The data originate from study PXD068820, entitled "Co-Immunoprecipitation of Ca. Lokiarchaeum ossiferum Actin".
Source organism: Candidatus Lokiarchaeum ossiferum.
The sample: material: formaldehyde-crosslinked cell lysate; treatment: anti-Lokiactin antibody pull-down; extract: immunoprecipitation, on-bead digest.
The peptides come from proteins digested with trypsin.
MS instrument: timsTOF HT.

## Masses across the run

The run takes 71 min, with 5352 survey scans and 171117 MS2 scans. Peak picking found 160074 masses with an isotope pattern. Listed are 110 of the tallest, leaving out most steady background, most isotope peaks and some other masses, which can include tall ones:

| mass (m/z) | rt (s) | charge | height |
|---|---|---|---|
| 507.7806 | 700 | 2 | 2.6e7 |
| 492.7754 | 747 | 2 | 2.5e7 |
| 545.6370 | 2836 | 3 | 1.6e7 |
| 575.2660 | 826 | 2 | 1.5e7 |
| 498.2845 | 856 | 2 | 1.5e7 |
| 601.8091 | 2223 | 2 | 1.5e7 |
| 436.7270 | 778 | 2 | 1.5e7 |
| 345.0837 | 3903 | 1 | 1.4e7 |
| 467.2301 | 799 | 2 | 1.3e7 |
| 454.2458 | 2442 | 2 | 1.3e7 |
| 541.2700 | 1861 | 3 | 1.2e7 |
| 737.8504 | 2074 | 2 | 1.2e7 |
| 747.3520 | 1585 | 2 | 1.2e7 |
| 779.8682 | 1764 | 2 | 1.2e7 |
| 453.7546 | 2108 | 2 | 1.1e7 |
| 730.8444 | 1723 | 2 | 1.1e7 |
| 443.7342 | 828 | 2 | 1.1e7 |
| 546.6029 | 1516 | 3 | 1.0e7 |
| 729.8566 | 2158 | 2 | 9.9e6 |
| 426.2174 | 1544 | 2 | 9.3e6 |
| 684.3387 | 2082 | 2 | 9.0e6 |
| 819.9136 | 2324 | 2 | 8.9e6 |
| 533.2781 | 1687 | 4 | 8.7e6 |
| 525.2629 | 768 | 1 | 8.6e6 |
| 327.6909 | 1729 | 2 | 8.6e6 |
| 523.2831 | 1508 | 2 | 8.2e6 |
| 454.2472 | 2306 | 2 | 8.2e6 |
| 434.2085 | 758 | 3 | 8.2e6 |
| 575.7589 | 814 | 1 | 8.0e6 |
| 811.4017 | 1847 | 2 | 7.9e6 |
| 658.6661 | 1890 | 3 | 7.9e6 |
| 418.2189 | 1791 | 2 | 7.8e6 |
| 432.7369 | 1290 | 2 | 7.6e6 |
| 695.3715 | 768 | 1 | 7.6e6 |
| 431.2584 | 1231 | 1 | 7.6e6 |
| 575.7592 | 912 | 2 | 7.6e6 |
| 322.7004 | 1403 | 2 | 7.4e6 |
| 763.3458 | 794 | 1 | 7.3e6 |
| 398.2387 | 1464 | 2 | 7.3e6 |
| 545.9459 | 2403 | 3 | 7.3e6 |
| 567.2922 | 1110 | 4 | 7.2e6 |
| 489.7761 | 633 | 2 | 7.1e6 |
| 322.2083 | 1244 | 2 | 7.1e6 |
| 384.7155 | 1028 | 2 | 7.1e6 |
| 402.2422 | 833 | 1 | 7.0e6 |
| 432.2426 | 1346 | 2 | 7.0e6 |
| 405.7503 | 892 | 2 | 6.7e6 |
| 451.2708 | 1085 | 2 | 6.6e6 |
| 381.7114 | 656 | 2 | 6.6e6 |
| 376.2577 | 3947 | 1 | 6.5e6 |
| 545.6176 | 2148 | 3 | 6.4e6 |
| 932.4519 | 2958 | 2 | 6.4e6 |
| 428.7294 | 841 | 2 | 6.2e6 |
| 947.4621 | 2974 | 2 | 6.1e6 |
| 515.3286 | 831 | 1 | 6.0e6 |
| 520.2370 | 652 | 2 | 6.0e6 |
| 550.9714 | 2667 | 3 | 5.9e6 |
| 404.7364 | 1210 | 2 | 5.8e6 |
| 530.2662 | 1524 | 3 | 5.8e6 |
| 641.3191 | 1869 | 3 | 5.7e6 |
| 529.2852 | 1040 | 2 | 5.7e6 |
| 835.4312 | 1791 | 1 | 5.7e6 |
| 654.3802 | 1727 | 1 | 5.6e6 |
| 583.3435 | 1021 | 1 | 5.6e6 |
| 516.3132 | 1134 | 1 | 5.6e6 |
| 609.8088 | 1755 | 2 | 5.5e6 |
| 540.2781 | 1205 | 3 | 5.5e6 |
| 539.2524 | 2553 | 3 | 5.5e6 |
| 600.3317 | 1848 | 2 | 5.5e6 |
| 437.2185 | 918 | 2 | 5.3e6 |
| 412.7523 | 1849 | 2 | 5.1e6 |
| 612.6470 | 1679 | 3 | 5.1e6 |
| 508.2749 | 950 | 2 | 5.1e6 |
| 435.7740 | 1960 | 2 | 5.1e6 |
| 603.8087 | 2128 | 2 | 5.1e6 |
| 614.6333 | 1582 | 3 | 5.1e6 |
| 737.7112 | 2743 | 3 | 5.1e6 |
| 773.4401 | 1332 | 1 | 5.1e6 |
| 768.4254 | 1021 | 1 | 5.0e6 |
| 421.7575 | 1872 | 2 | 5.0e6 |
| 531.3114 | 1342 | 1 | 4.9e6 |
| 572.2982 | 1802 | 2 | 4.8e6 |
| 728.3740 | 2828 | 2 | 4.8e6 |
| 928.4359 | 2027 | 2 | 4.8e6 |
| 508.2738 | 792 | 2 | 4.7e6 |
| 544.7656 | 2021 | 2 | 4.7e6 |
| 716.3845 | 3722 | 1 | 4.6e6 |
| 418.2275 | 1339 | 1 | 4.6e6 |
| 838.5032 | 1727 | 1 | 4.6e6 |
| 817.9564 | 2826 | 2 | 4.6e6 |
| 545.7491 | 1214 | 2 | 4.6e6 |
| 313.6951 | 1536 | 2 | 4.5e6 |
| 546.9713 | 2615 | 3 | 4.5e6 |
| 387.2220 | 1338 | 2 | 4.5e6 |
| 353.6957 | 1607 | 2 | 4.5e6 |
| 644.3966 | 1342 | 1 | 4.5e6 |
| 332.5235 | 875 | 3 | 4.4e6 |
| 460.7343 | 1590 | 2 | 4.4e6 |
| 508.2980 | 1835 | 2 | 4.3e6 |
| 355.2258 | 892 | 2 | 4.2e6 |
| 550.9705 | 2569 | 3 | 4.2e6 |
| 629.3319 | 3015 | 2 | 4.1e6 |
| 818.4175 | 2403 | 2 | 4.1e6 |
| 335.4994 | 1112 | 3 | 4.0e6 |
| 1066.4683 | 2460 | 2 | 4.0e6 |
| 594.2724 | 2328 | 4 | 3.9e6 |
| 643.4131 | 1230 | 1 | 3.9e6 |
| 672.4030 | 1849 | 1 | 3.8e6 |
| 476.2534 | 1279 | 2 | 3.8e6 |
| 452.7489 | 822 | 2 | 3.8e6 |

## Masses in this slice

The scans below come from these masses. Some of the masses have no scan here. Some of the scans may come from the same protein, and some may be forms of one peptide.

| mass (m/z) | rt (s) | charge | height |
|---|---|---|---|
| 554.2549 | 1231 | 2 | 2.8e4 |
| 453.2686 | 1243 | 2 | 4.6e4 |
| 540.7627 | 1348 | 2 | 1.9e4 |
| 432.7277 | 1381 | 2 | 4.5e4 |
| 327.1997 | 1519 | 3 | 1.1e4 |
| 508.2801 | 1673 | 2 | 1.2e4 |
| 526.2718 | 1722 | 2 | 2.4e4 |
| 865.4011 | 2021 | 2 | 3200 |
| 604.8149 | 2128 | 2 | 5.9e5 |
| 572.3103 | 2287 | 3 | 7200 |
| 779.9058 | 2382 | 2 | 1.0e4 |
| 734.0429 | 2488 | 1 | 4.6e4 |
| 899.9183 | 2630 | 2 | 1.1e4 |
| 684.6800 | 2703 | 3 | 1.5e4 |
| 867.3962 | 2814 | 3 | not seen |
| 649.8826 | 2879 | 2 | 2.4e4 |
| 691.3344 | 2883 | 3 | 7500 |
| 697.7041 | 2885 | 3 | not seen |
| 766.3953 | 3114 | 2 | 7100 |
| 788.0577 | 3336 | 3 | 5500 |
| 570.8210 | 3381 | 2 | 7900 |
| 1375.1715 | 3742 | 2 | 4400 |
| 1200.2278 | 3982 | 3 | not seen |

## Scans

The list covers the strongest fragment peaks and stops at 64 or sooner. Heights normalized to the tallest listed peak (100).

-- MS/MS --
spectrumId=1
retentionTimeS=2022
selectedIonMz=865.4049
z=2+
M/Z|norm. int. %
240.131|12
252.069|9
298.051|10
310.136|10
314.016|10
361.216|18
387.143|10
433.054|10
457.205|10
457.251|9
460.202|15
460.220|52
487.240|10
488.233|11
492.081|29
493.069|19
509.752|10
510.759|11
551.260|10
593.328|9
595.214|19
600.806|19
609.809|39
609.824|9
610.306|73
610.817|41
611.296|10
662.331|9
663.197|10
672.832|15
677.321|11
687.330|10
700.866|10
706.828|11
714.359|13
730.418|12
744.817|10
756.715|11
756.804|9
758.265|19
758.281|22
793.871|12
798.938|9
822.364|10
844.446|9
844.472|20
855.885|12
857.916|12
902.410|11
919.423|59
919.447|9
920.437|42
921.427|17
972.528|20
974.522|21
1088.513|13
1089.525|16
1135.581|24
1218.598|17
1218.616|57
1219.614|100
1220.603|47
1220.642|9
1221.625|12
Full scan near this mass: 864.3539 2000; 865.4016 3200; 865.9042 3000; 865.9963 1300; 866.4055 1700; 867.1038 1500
First choice: DGGAMYYQNQQIVSR
Estimated confidence: 90%
Other possibilities: n/a
Protein: Vitamin B12 import ATP-binding protein BtuD (NEF87_004693, A0ABY6HYE2)
Peak assignments: y3 at 361.216, b6 at 595.214, y11-NH3++ at 706.828, y6 at 730.418, b7 at 758.281, y7 at 844.472, y8 at 972.528, y9 at 1135.581

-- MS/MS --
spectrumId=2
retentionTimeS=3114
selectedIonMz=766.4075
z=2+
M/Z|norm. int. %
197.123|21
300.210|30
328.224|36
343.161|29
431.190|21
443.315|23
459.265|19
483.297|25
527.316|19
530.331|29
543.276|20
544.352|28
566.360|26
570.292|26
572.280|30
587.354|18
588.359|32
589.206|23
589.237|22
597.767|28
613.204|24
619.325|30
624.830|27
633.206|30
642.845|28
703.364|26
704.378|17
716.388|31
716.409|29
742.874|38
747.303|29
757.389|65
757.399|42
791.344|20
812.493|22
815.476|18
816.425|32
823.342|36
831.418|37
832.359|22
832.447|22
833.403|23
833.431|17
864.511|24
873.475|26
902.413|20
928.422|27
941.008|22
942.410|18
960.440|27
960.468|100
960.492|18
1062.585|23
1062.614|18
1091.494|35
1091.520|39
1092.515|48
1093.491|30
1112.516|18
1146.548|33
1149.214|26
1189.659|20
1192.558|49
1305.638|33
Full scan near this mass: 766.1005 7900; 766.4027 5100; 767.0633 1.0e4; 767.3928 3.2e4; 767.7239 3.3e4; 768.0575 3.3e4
First choice: LLLTMEDEGLIER
Estimated confidence: 99%
Other possibilities: n/a
Protein: 30S ribosomal protein S25e (NEF87_000159, A0ABY6HN06)
Peak assignments: LLT internal at 328.224, LLTM internal at 459.265, y4 at 530.331, y5 at 587.354, y6 at 716.388, precursor-H2O++ at 757.399, b7 at 816.425, y7 at 831.418, y8 at 960.468, y9 at 1091.494, y10 at 1192.558, y11 at 1305.638

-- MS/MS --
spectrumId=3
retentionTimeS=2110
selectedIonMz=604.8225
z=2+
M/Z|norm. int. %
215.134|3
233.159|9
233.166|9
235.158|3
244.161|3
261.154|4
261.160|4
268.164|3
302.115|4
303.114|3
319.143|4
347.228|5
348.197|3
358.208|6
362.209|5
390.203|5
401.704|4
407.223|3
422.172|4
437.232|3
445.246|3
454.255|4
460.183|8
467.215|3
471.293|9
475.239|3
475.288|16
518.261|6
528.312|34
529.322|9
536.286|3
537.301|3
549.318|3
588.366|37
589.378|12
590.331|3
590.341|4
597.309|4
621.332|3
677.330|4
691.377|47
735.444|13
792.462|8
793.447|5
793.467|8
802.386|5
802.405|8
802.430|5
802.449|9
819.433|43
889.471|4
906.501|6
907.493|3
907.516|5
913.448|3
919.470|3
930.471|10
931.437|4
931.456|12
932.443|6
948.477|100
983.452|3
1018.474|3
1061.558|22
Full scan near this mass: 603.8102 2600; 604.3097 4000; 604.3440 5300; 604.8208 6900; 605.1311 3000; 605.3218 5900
First choice: FIEQYGINPK
Estimated confidence: 99%
Other possibilities: n/a
Protein: F420-non-reducing hydrogenase vhc iron-sulfur subunit D (NEF87_002029, A0ABY6HQH3)
Peak assignments: a2 at 233.166, y2 at 244.161, b2 at 261.160, y3 at 358.208, a3 at 362.209, b3 at 390.203, y7-NH3++ at 401.704, y4 at 471.293, b4 at 518.261, y5 at 528.312, y6 at 691.377, y7-NH3 at 802.405, y7 at 819.433, y8-H2O at 930.471, y8-NH3 at 931.456, y8 at 948.477, y9 at 1061.558

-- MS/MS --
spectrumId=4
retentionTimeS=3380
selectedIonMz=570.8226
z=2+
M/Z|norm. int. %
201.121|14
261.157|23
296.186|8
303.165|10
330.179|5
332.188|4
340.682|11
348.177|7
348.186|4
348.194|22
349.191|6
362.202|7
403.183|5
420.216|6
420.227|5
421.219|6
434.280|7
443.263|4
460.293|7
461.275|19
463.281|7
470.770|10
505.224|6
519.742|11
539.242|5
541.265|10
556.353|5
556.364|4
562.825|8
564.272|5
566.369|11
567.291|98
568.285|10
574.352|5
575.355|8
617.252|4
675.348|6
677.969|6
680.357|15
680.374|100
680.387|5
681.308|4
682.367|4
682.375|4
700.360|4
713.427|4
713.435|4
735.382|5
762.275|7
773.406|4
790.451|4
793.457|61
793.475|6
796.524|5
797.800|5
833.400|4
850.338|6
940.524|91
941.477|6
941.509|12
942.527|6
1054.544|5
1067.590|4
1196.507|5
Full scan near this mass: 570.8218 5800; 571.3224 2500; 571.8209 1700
First choice: TVFLIFSTGR
Estimated confidence: 99%
Other possibilities: n/a
Protein: TATA-box-binding protein (tbp, A0ABY6HRB7)
Peak assignments: b2 at 201.121, FL internal at 261.157, b3-H2O at 330.179, b3 at 348.194, y4 at 420.216, b4-H2O at 443.263, b4 at 461.275, y8++ at 470.770, b5-H2O at 556.353, y5 at 567.291, b5 at 574.352, y6 at 680.374, b7-H2O at 790.451, y7 at 793.457, y8 at 940.524

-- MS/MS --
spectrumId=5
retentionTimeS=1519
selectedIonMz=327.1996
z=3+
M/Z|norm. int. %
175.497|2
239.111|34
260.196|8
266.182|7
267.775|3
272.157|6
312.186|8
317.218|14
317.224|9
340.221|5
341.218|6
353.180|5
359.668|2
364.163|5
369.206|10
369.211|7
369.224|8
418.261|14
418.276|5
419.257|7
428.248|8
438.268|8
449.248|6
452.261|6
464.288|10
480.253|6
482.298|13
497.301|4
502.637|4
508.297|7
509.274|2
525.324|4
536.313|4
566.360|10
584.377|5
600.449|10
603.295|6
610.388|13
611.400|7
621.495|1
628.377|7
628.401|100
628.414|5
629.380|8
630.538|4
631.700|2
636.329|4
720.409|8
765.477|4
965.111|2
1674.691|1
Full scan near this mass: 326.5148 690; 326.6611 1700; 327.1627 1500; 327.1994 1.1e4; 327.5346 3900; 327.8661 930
First choice: ITHPLTGLK
Estimated confidence: 99%
Other possibilities: n/a
Protein: H(2):CoB-CoM heterodisulfide,ferredoxin reductase subunit B (NEF87_001640, A0ABY6HPB2)
Peak assignments: y2 at 260.196, y5++ at 266.182, y3 at 317.218, PLTG internal at 369.211, y4 at 418.261, b4 at 449.248, PLTGL internal at 482.298, y6-H2O at 610.388, y6 at 628.401, b7 at 720.409, y7 at 765.477

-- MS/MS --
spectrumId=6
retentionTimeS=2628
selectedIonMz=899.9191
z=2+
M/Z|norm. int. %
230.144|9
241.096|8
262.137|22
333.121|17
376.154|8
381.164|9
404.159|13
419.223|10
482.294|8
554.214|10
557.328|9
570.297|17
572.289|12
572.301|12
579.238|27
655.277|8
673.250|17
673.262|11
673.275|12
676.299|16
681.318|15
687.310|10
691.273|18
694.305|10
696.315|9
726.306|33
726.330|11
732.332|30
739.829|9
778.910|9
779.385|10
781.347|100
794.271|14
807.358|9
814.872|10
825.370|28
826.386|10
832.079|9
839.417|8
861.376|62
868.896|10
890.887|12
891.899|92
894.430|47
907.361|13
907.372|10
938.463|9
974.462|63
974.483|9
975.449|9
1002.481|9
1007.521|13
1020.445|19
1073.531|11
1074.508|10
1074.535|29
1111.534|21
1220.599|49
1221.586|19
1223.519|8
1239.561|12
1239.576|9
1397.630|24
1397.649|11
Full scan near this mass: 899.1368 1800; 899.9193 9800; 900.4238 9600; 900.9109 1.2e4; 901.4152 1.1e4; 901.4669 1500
First choice: ATYNEFVIEC[Carbamidomethyl]PNVDK
Estimated confidence: 99%
Other possibilities: n/a
Protein: Glycine dehydrogenase (Decarboxylating) subunit 1 (NEF87_002432, A0ABY6HUW3)
Peak assignments: y2 at 262.137, y5 at 572.301, b5 at 579.238, b6 at 726.306, y6 at 732.332, b7-H2O at 807.358, b7 at 825.370, y7 at 861.376, b8 at 938.463, y8 at 974.462, y9 at 1073.531, y10 at 1220.599

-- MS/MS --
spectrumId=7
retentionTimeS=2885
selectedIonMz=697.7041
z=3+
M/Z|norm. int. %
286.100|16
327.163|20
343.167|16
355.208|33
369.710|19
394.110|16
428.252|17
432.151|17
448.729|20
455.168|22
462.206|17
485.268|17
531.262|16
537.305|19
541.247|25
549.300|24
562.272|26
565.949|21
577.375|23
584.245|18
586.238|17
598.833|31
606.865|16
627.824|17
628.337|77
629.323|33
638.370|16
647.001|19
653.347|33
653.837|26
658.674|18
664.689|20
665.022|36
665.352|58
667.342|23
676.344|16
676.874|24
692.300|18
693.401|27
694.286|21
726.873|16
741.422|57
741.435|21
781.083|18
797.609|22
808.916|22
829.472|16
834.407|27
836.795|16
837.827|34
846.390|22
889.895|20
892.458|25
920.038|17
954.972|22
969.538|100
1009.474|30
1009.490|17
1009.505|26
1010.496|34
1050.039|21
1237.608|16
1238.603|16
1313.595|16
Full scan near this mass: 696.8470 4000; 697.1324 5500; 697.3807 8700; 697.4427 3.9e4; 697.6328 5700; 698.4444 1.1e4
First choice: VPINVNEENIDLLSVSAHK
Estimated confidence: 90%
Other possibilities: n/a
Protein: cysteine desulfurase (NEF87_003752, A0ABY6HYR9)
Peak assignments: y3 at 355.208, y9++ at 485.268, y11++ at 598.833, y6 at 628.337, PINVNE internal at 667.342, y7 at 741.422, y9 at 969.538, b9 at 1009.490, b11 at 1237.608, b11 iso1 at 1238.603

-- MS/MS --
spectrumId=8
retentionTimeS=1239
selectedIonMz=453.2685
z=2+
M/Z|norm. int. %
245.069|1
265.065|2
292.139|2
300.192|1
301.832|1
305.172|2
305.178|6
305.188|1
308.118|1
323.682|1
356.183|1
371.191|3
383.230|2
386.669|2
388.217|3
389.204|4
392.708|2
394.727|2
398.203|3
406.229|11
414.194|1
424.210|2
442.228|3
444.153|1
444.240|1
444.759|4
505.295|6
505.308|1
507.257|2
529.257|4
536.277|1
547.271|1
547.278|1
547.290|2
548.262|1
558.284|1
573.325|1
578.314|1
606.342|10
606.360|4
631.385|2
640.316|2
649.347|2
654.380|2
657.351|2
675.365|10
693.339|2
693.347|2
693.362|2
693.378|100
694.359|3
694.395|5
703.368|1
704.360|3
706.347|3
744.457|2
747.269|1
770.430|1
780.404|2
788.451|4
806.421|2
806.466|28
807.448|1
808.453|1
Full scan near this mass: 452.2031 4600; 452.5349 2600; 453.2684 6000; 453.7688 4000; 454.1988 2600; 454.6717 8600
First choice: VLSTVTASK
Estimated confidence: 99%
Other possibilities: n/a
Protein: 50S ribosomal protein L18Ae (NEF87_001166, A0ABY6HQP1)
Peak assignments: b3 at 300.192, y3 at 305.178, b4-H2O at 383.230, y4-H2O at 388.217, y4-NH3 at 389.204, y8-H2O++ at 394.727, y4 at 406.229, precursor-NH3++ at 444.759, y5 at 505.295, y6 at 606.342, b7-H2O at 654.380, y7-H2O at 675.365, y7 at 693.378, y8-H2O at 788.451, y8 at 806.466

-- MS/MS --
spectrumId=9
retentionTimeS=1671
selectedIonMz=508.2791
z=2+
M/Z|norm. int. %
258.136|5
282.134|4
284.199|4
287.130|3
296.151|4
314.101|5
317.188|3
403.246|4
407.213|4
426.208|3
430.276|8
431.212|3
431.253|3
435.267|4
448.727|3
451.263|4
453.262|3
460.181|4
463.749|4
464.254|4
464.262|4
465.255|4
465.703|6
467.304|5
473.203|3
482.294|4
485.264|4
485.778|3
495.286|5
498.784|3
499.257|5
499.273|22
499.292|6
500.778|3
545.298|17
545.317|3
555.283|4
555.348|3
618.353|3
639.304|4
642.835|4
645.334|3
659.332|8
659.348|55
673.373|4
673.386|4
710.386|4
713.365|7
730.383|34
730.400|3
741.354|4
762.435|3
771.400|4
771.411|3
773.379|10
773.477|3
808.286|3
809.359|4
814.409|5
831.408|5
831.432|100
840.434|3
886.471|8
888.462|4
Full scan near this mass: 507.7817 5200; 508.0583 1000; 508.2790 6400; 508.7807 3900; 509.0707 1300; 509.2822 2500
First choice: AITANDLAAR
Estimated confidence: 99%
Other possibilities: n/a
Protein: 30S ribosomal protein S25e (NEF87_000159, A0ABY6HN06)
Peak assignments: y3 at 317.188, y8-H2O++ at 407.213, y4 at 430.276, y9-H2O++ at 463.749, y9-NH3++ at 464.254, precursor-H2O++ at 499.273, y5 at 545.298, y6 at 659.348, y7-NH3 at 713.365, y7 at 730.383, y8-NH3 at 814.409, y8 at 831.432

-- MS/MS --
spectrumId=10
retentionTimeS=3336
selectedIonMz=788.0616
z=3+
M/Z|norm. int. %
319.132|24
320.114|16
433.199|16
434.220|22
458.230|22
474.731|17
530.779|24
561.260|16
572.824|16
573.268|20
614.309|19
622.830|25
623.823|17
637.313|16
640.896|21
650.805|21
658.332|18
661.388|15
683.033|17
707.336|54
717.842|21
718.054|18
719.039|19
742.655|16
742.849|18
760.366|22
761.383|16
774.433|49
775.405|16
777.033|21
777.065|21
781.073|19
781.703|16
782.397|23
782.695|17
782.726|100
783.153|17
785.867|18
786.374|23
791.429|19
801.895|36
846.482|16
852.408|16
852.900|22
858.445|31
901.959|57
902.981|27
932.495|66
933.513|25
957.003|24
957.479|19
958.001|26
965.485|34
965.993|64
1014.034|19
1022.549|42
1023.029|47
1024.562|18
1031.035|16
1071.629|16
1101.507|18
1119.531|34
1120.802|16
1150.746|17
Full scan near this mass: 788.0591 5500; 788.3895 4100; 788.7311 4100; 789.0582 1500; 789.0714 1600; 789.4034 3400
First choice: no peptide assigned

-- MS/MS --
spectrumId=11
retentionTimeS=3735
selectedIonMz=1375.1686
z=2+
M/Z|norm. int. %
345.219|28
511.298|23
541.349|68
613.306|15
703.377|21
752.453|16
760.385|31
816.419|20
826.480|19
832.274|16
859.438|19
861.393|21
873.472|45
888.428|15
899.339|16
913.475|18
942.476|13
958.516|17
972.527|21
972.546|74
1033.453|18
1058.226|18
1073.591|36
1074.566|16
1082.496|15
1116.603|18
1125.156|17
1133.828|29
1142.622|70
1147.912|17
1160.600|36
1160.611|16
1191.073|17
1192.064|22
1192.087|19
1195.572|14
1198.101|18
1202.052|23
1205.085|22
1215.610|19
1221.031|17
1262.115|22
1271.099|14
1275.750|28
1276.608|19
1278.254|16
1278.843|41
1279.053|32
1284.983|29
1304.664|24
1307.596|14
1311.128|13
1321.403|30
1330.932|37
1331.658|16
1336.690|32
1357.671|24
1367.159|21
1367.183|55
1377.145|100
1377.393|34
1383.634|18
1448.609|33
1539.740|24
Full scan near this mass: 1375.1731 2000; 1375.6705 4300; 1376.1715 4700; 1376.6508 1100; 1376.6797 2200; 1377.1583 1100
First choice: VVFDELGLVTSPGEFSC[Carbamidomethyl]C[Carbamidomethyl]PNPVGLR
Estimated confidence: 90%
Other possibilities: n/a
Protein: H(2):CoB-CoM heterodisulfide,ferredoxin reductase subunit B (NEF87_001640, A0ABY6HPB2)
Peak assignments: y3 at 345.219, y5 at 541.349, b6 at 703.377, y7 at 752.453, b7 at 760.385, b8 at 873.472, b9 at 972.546, b10 at 1073.591, b11-H2O at 1142.622, b11 at 1160.611

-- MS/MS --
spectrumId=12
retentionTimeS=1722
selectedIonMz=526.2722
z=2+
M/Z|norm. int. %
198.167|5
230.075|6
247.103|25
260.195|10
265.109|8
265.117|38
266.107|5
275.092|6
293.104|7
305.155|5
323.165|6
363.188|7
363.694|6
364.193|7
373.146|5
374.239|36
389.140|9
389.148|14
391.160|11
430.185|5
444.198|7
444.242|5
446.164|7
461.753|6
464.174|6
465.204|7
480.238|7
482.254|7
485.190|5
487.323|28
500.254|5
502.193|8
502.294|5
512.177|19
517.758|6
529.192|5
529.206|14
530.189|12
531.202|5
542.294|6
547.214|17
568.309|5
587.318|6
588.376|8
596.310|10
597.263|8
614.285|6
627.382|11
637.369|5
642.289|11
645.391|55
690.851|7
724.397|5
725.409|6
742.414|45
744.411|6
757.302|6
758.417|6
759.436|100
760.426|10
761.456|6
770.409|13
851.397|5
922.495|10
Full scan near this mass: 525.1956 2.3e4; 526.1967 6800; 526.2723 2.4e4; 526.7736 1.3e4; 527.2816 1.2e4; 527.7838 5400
First choice: EYNGTINIK
Estimated confidence: 99%
Other possibilities: n/a
Protein: H(2):CoB-CoM heterodisulfide,ferredoxin reductase subunit B (NEF87_001640, A0ABY6HPB2)
Peak assignments: y2 at 260.195, a2 at 265.117, y3 at 374.239, b3-H2O at 389.148, b4-H2O at 446.164, y8++ at 461.753, b4 at 464.174, y4 at 487.323, precursor-NH3++ at 517.758, b5-H2O at 547.214, y5 at 588.376, y6-H2O at 627.382, y6 at 645.391, y7-NH3 at 742.414, y7 at 759.436, y8 at 922.495

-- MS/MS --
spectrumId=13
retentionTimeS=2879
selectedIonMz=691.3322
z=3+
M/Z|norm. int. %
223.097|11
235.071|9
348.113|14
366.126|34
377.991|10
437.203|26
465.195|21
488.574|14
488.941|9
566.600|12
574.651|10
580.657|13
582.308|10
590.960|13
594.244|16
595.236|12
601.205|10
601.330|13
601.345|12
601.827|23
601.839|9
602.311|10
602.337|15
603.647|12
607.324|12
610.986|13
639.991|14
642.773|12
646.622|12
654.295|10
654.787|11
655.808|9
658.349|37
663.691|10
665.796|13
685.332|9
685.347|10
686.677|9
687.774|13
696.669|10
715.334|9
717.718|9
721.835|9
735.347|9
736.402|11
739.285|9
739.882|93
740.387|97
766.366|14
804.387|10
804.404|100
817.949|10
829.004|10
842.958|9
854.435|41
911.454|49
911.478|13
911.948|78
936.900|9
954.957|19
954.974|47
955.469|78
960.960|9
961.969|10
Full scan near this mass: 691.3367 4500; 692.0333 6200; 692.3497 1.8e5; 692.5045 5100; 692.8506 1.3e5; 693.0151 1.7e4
First choice: YSDVEYNPERFPGLVMR
Estimated confidence: 90%
Other possibilities: n/a
Protein: TATA-box-binding protein (tbp, A0ABY6HRB7)
Peak assignments: b3-H2O at 348.113, b3 at 366.126, a4 at 437.203, b4 at 465.195, b5 at 594.244, y10++ at 601.330, y11++ at 658.349, precursor-H2O+++ at 685.332, b6-H2O at 739.285, y12++ at 739.882, y12++ iso1 at 740.387, y13++ at 804.404, y15++ at 911.454, y15++ iso1 at 911.948, y16++ at 954.974, y16++ iso1 at 955.469

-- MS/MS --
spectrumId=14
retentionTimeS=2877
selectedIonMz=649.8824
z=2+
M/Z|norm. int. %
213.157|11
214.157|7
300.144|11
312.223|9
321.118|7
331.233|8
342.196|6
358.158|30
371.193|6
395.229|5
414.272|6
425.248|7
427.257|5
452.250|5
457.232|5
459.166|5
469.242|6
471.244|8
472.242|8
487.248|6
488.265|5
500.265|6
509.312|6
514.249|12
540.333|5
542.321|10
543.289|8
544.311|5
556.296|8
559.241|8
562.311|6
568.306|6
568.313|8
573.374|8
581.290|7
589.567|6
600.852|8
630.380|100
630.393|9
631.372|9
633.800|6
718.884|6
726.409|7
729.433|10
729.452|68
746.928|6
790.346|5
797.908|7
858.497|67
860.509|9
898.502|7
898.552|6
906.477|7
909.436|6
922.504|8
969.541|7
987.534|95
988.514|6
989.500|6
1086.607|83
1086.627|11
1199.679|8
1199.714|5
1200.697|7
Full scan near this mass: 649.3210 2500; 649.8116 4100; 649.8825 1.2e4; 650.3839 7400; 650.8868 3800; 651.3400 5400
First choice: VLVEEVGLEAIK
Estimated confidence: 99%
Other possibilities: n/a
Protein: H(2):CoB-CoM heterodisulfide,ferredoxin reductase subunit B (NEF87_001640, A0ABY6HPB2)
Peak assignments: b2 at 213.157, b3 at 312.223, y3 at 331.233, VEE internal at 358.158, GLEA internal at 371.193, LEAI internal at 427.257, LVEE internal at 471.244, y6 at 630.380, b7 at 726.409, y7 at 729.452, y8 at 858.497, y9-H2O at 969.541, y9 at 987.534, y10 at 1086.607, y11 at 1199.679

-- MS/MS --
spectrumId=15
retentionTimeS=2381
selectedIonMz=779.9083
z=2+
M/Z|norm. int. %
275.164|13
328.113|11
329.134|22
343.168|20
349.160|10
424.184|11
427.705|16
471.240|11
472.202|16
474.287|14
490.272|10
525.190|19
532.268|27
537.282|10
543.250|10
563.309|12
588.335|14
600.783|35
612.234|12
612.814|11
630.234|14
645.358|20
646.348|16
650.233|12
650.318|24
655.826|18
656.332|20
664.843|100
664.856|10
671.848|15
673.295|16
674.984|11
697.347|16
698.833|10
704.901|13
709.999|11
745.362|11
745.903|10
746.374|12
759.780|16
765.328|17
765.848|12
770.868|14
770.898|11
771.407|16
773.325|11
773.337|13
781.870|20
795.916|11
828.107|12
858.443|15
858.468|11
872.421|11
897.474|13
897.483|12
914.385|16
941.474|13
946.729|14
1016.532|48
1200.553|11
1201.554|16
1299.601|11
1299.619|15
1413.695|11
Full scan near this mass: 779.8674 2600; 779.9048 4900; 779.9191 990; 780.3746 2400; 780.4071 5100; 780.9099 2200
First choice: RADEAETVVNDVIK
Estimated confidence: 99%
Other possibilities: n/a
Protein: TATA-box-binding protein (tbp, A0ABY6HRB7)
Peak assignments: b3 at 343.168, b8-H2O++ at 427.705, y4 at 474.287, b5 at 543.250, y5 at 588.335, b11++ at 600.783, b12++ at 650.318, precursor-H2O++ at 770.898, precursor-NH3++ at 771.407, b7 at 773.337, b8 at 872.421, b11 at 1200.553, b11 iso1 at 1201.554, b12 at 1299.619
Probable second peptide in the scan: DDPSQSANVLGEAQK, 2+, precursor 779.87. Ions: b3 at 328.113, b6 at 630.234, y6 at 645.358, y8 at 858.468, b9 at 914.385, y10 at 1016.532

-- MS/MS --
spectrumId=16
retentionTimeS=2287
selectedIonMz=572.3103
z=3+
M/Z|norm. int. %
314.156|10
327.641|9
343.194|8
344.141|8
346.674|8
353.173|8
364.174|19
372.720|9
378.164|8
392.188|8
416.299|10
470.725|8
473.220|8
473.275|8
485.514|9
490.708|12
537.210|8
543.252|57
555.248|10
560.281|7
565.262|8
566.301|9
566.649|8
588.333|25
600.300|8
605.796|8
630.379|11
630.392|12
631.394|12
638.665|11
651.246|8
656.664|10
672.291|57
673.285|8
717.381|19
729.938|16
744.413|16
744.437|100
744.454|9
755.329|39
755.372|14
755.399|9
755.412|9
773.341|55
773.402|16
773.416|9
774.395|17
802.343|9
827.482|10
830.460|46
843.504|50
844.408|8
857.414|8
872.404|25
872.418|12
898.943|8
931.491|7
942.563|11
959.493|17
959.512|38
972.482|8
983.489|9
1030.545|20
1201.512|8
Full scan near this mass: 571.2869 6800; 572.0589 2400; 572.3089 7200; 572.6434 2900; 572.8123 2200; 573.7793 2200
Against scan 15, this peptide measures about 156.11 Da heavier. Shared peaks include scan 15's b5, b7 and b8. Shifted by that mass: that scan's y4 to 630.392 (y5 here), y5 to 744.437 (y6 here).
First choice: RADEAETVVNDVIKR
Estimated confidence: 99%
Other possibilities: n/a
Protein: TATA-box-binding protein (tbp, A0ABY6HRB7)
Peak assignments: b6-H2O++ at 327.641, y6++ at 372.720, b7-H2O++ at 378.164, y3 at 416.299, b5 at 543.252, precursor-H2O+++ at 566.301, y5 at 630.392, b6 at 672.291, y6 at 744.437, b7-H2O at 755.329, b7 at 773.341, y7 at 843.504, b8 at 872.404, y8 at 942.563
Probable second peptide in the scan: LAELEEALQK, 2+, precursor 572.32. Ions: y5 at 588.333, y6 at 717.381, y7 at 830.460, y9 at 1030.545

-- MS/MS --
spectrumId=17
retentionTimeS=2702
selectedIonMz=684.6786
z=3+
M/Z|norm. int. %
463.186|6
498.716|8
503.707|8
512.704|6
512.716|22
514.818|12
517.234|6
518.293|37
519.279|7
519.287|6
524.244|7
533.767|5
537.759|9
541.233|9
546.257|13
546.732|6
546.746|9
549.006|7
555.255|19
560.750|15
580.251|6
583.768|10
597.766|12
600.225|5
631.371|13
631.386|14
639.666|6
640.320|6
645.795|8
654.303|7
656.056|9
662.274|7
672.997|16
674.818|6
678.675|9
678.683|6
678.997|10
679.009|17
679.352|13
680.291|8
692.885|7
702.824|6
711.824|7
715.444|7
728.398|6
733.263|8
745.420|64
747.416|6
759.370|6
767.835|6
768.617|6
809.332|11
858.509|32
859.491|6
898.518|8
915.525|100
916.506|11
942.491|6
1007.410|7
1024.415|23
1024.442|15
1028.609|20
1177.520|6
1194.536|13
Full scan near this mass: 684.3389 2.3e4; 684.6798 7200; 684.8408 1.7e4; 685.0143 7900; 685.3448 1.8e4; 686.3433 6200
First choice: YKDESGENTLGLNLETIR
Estimated confidence: 90%
Other possibilities: n/a
Protein: pyruvate synthase (NEF87_002419, A0ABY6HRJ8)
Peak assignments: b9-H2O++ at 503.707, b9++ at 512.716, y9++ at 514.818, y4 at 518.293, b10-NH3++ at 560.750, b11++ at 597.766, y5 at 631.371, b12-NH3++ at 645.795, b12++ at 654.303, b6-H2O at 662.274, precursor-H2O+++ at 678.675, precursor-NH3+++ at 679.009, b6 at 680.291, b13-NH3++ at 702.824, y6-NH3 at 728.398, y6 at 745.420, b14-NH3++ at 759.370, b7 at 809.332, y7 at 858.509, y8 at 915.525, b9-NH3 at 1007.410, b9 at 1024.415, y9 at 1028.609, b11-NH3 at 1177.520, b11 at 1194.536

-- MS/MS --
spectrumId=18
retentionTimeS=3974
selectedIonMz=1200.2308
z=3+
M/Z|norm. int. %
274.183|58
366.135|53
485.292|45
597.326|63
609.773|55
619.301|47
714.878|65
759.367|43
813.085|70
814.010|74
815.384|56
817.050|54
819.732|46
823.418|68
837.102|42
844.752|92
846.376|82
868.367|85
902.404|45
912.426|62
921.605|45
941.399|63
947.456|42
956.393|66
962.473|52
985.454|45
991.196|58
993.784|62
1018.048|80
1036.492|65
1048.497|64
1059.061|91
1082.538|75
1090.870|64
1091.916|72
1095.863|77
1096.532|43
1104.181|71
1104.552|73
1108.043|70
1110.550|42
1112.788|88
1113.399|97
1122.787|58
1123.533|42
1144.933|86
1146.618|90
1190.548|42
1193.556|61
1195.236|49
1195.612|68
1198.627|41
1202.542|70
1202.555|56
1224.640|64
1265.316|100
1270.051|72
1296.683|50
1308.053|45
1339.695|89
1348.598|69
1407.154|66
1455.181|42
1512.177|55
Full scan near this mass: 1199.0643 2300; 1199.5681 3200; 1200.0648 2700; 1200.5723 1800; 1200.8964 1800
First choice: unidentified

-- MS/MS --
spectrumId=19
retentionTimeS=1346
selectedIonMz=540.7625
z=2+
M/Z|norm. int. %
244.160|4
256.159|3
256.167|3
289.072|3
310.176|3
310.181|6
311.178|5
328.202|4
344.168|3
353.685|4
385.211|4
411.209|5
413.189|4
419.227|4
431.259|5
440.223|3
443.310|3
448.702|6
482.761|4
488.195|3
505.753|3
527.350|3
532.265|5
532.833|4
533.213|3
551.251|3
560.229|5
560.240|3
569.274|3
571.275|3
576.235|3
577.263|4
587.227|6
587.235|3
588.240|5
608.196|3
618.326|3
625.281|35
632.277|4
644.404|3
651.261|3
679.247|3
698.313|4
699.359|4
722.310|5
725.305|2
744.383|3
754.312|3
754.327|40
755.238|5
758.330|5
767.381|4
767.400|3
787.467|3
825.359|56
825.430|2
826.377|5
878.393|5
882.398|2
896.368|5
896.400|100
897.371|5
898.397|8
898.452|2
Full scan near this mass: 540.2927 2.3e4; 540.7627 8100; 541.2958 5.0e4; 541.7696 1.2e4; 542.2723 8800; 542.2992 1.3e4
First choice: ALAAEGEEYK
Estimated confidence: 99%
Other possibilities: n/a
Protein: H(2):CoB-CoM heterodisulfide,ferredoxin reductase subunit B (NEF87_001640, A0ABY6HPB2)
Peak assignments: b3 at 256.167, y2 at 310.176, y7++ at 413.189, y8++ at 448.702, y5 at 625.281, y6 at 754.327, y7 at 825.359, y8-H2O at 878.393, y8 at 896.400

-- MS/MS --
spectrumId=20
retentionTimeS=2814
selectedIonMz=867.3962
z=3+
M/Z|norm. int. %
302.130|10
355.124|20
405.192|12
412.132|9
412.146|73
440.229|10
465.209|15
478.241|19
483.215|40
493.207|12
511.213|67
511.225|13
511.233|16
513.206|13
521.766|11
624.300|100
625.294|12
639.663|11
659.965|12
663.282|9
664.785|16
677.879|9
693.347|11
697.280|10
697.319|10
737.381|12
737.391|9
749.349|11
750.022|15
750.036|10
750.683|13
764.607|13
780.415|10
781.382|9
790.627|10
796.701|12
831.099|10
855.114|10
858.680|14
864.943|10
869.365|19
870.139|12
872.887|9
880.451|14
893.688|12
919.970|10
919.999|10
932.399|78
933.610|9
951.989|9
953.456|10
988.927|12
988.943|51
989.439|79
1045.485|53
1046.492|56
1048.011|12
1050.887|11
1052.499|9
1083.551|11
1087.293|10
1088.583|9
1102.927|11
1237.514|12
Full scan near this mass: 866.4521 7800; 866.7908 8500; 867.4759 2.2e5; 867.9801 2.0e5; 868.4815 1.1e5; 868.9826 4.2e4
First choice: [Gln->pyro-Glu]-QGADGVIIGAC[Carbamidomethyl]HLGDC[Carbamidomethyl]HYVEGNFK
Estimated confidence: 90%
Other possibilities: n/a
Protein: F420-non-reducing hydrogenase vhc iron-sulfur subunit D (NEF87_002029, A0ABY6HQH3)
Peak assignments: b4 at 355.124, b5 at 412.146, b6-H2O at 493.207, b6 at 511.213, b7 at 624.300, y11++ at 663.282, y6 at 693.347, b8 at 737.381, b17++ at 872.887, y16++ at 932.399, y17++ at 988.943, y17++ iso1 at 989.439, y18++ at 1045.485

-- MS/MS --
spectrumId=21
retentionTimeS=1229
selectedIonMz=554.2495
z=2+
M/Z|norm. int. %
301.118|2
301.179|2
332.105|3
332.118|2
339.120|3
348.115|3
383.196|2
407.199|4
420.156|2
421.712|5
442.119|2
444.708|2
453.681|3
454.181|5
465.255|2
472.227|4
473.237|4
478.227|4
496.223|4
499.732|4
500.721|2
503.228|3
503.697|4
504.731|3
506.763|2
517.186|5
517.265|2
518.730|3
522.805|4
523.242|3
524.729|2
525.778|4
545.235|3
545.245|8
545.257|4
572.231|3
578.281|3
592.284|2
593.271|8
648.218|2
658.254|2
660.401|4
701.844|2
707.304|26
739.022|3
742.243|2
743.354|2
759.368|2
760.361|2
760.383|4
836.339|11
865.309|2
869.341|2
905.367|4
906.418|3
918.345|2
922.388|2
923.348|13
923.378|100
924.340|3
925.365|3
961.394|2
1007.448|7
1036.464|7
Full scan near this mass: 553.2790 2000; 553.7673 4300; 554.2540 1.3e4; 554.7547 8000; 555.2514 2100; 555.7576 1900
First choice: ALSEDNAMEK
Estimated confidence: 99%
Other possibilities: n/a
Protein: 50S ribosomal protein L18Ae (NEF87_001166, A0ABY6HQP1)
Peak assignments: b4-H2O at 383.196, y3 at 407.199, y8-NH3++ at 453.681, y4 at 478.227, y9++ at 518.730, precursor-H2O++ at 545.245, y5 at 592.284, y6 at 707.304, y7 at 836.339, y8-H2O at 905.367, y8 at 923.378, b9 at 961.394, y9 at 1036.464

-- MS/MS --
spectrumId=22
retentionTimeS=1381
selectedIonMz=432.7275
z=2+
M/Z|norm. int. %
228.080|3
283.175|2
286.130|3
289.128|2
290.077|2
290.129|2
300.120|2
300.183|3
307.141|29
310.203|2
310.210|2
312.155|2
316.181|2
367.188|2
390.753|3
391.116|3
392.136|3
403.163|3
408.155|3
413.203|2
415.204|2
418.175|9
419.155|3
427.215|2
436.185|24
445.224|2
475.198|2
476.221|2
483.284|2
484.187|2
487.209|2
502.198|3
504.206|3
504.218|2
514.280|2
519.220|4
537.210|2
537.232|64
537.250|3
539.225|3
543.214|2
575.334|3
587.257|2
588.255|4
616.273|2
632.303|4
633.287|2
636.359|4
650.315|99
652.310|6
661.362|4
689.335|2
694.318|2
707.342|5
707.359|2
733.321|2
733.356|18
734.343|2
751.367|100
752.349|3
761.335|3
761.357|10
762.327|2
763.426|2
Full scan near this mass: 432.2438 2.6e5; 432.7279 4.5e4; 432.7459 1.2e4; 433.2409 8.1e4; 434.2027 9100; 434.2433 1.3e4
First choice: ITITEC[Carbamidomethyl]K
Estimated confidence: 99%
Other possibilities: n/a
Protein: 50S ribosomal protein L18Ae (NEF87_001166, A0ABY6HQP1)
Peak assignments: EC[Carbamidomethyl] internal at 290.077, y2 at 307.141, b3-H2O at 310.210, y3-H2O at 418.175, y3-NH3 at 419.155, y3 at 436.185, y4-H2O at 519.220, y4 at 537.232, y5-H2O at 632.303, y5-NH3 at 633.287, y5 at 650.315, y6-H2O at 733.356, y6-NH3 at 734.343, y6 at 751.367

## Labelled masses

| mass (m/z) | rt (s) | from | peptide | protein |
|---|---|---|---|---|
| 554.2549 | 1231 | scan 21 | ALSEDNAMEK | 50S ribosomal protein L18Ae (A0ABY6HQP1) |
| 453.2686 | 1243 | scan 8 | VLSTVTASK | 50S ribosomal protein L18Ae (A0ABY6HQP1) |
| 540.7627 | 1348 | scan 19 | ALAAEGEEYK | H(2):CoB-CoM heterodisulfide,ferredoxin reductase subunit B (A0ABY6HPB2) |
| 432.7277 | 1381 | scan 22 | ITITEC[Carbamidomethyl]K | 50S ribosomal protein L18Ae (A0ABY6HQP1) |
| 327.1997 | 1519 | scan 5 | ITHPLTGLK | H(2):CoB-CoM heterodisulfide,ferredoxin reductase subunit B (A0ABY6HPB2) |
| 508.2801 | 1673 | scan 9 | AITANDLAAR | 30S ribosomal protein S25e (A0ABY6HN06) |
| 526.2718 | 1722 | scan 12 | EYNGTINIK | H(2):CoB-CoM heterodisulfide,ferredoxin reductase subunit B (A0ABY6HPB2) |
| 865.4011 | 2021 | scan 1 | DGGAMYYQNQQIVSR | Vitamin B12 import ATP-binding protein BtuD (A0ABY6HYE2) |
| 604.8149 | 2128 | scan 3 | FIEQYGINPK | F420-non-reducing hydrogenase vhc iron-sulfur subunit D (A0ABY6HQH3) |
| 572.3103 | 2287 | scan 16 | RADEAETVVNDVIKR | tbp |
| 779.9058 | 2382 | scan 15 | RADEAETVVNDVIK | tbp |
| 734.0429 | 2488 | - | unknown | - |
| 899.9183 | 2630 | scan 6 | ATYNEFVIEC[Carbamidomethyl]PNVDK | Glycine dehydrogenase (Decarboxylating) subunit 1 (A0ABY6HUW3) |
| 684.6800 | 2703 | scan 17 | YKDESGENTLGLNLETIR | pyruvate synthase (A0ABY6HRJ8) |
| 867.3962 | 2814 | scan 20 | [Gln->pyro-Glu]-QGADGVIIGAC[Carbamidomethyl]HLGDC[Carbamidomethyl]HYVEGNFK | F420-non-reducing hydrogenase vhc iron-sulfur subunit D (A0ABY6HQH3) |
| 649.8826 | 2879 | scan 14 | VLVEEVGLEAIK | H(2):CoB-CoM heterodisulfide,ferredoxin reductase subunit B (A0ABY6HPB2) |
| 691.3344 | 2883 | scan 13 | YSDVEYNPERFPGLVMR | tbp |
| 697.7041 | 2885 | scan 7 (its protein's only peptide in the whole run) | VPINVNEENIDLLSVSAHK | cysteine desulfurase (A0ABY6HYR9) (rests on one peptide) |
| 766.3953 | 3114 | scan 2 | LLLTMEDEGLIER | 30S ribosomal protein S25e (A0ABY6HN06) |
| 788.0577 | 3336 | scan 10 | unknown | - |
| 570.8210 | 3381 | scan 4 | TVFLIFSTGR | tbp |
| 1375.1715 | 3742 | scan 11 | VVFDELGLVTSPGEFSC[Carbamidomethyl]C[Carbamidomethyl]PNPVGLR | H(2):CoB-CoM heterodisulfide,ferredoxin reductase subunit B (A0ABY6HPB2) |
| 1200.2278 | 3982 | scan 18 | unknown | - |

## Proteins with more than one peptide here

- Scans 2 and 9: 2 peptides of 30S ribosomal protein S25e (NEF87_000159, A0ABY6HN06). These scans cover residues 71-80 and 91-103 of its 117 residues.
- Scans 3 and 20: 2 peptides of F420-non-reducing hydrogenase vhc iron-sulfur subunit D (NEF87_002029, A0ABY6HQH3). These scans cover residues 59-82 and 93-102 of its 150 residues.
- Scans 4, 13, 15 and 16: 4 peptides of TATA-box-binding protein (tbp, A0ABY6HRB7). These scans cover residues 35-51, 74-88 and 147-156 of its 203 residues.
- Scans 5, 11, 12, 14 and 19: 5 peptides of H(2):CoB-CoM heterodisulfide,ferredoxin reductase subunit B (NEF87_001640, A0ABY6HPB2). These scans cover residues 25-49, 112-120, 125-136, 139-147 and 247-256 of its 295 residues.
- Scans 8, 21 and 22: 3 peptides of 50S ribosomal protein L18Ae (NEF87_001166, A0ABY6HQP1). These scans cover residues 30-48 and 54-60 of its 78 residues.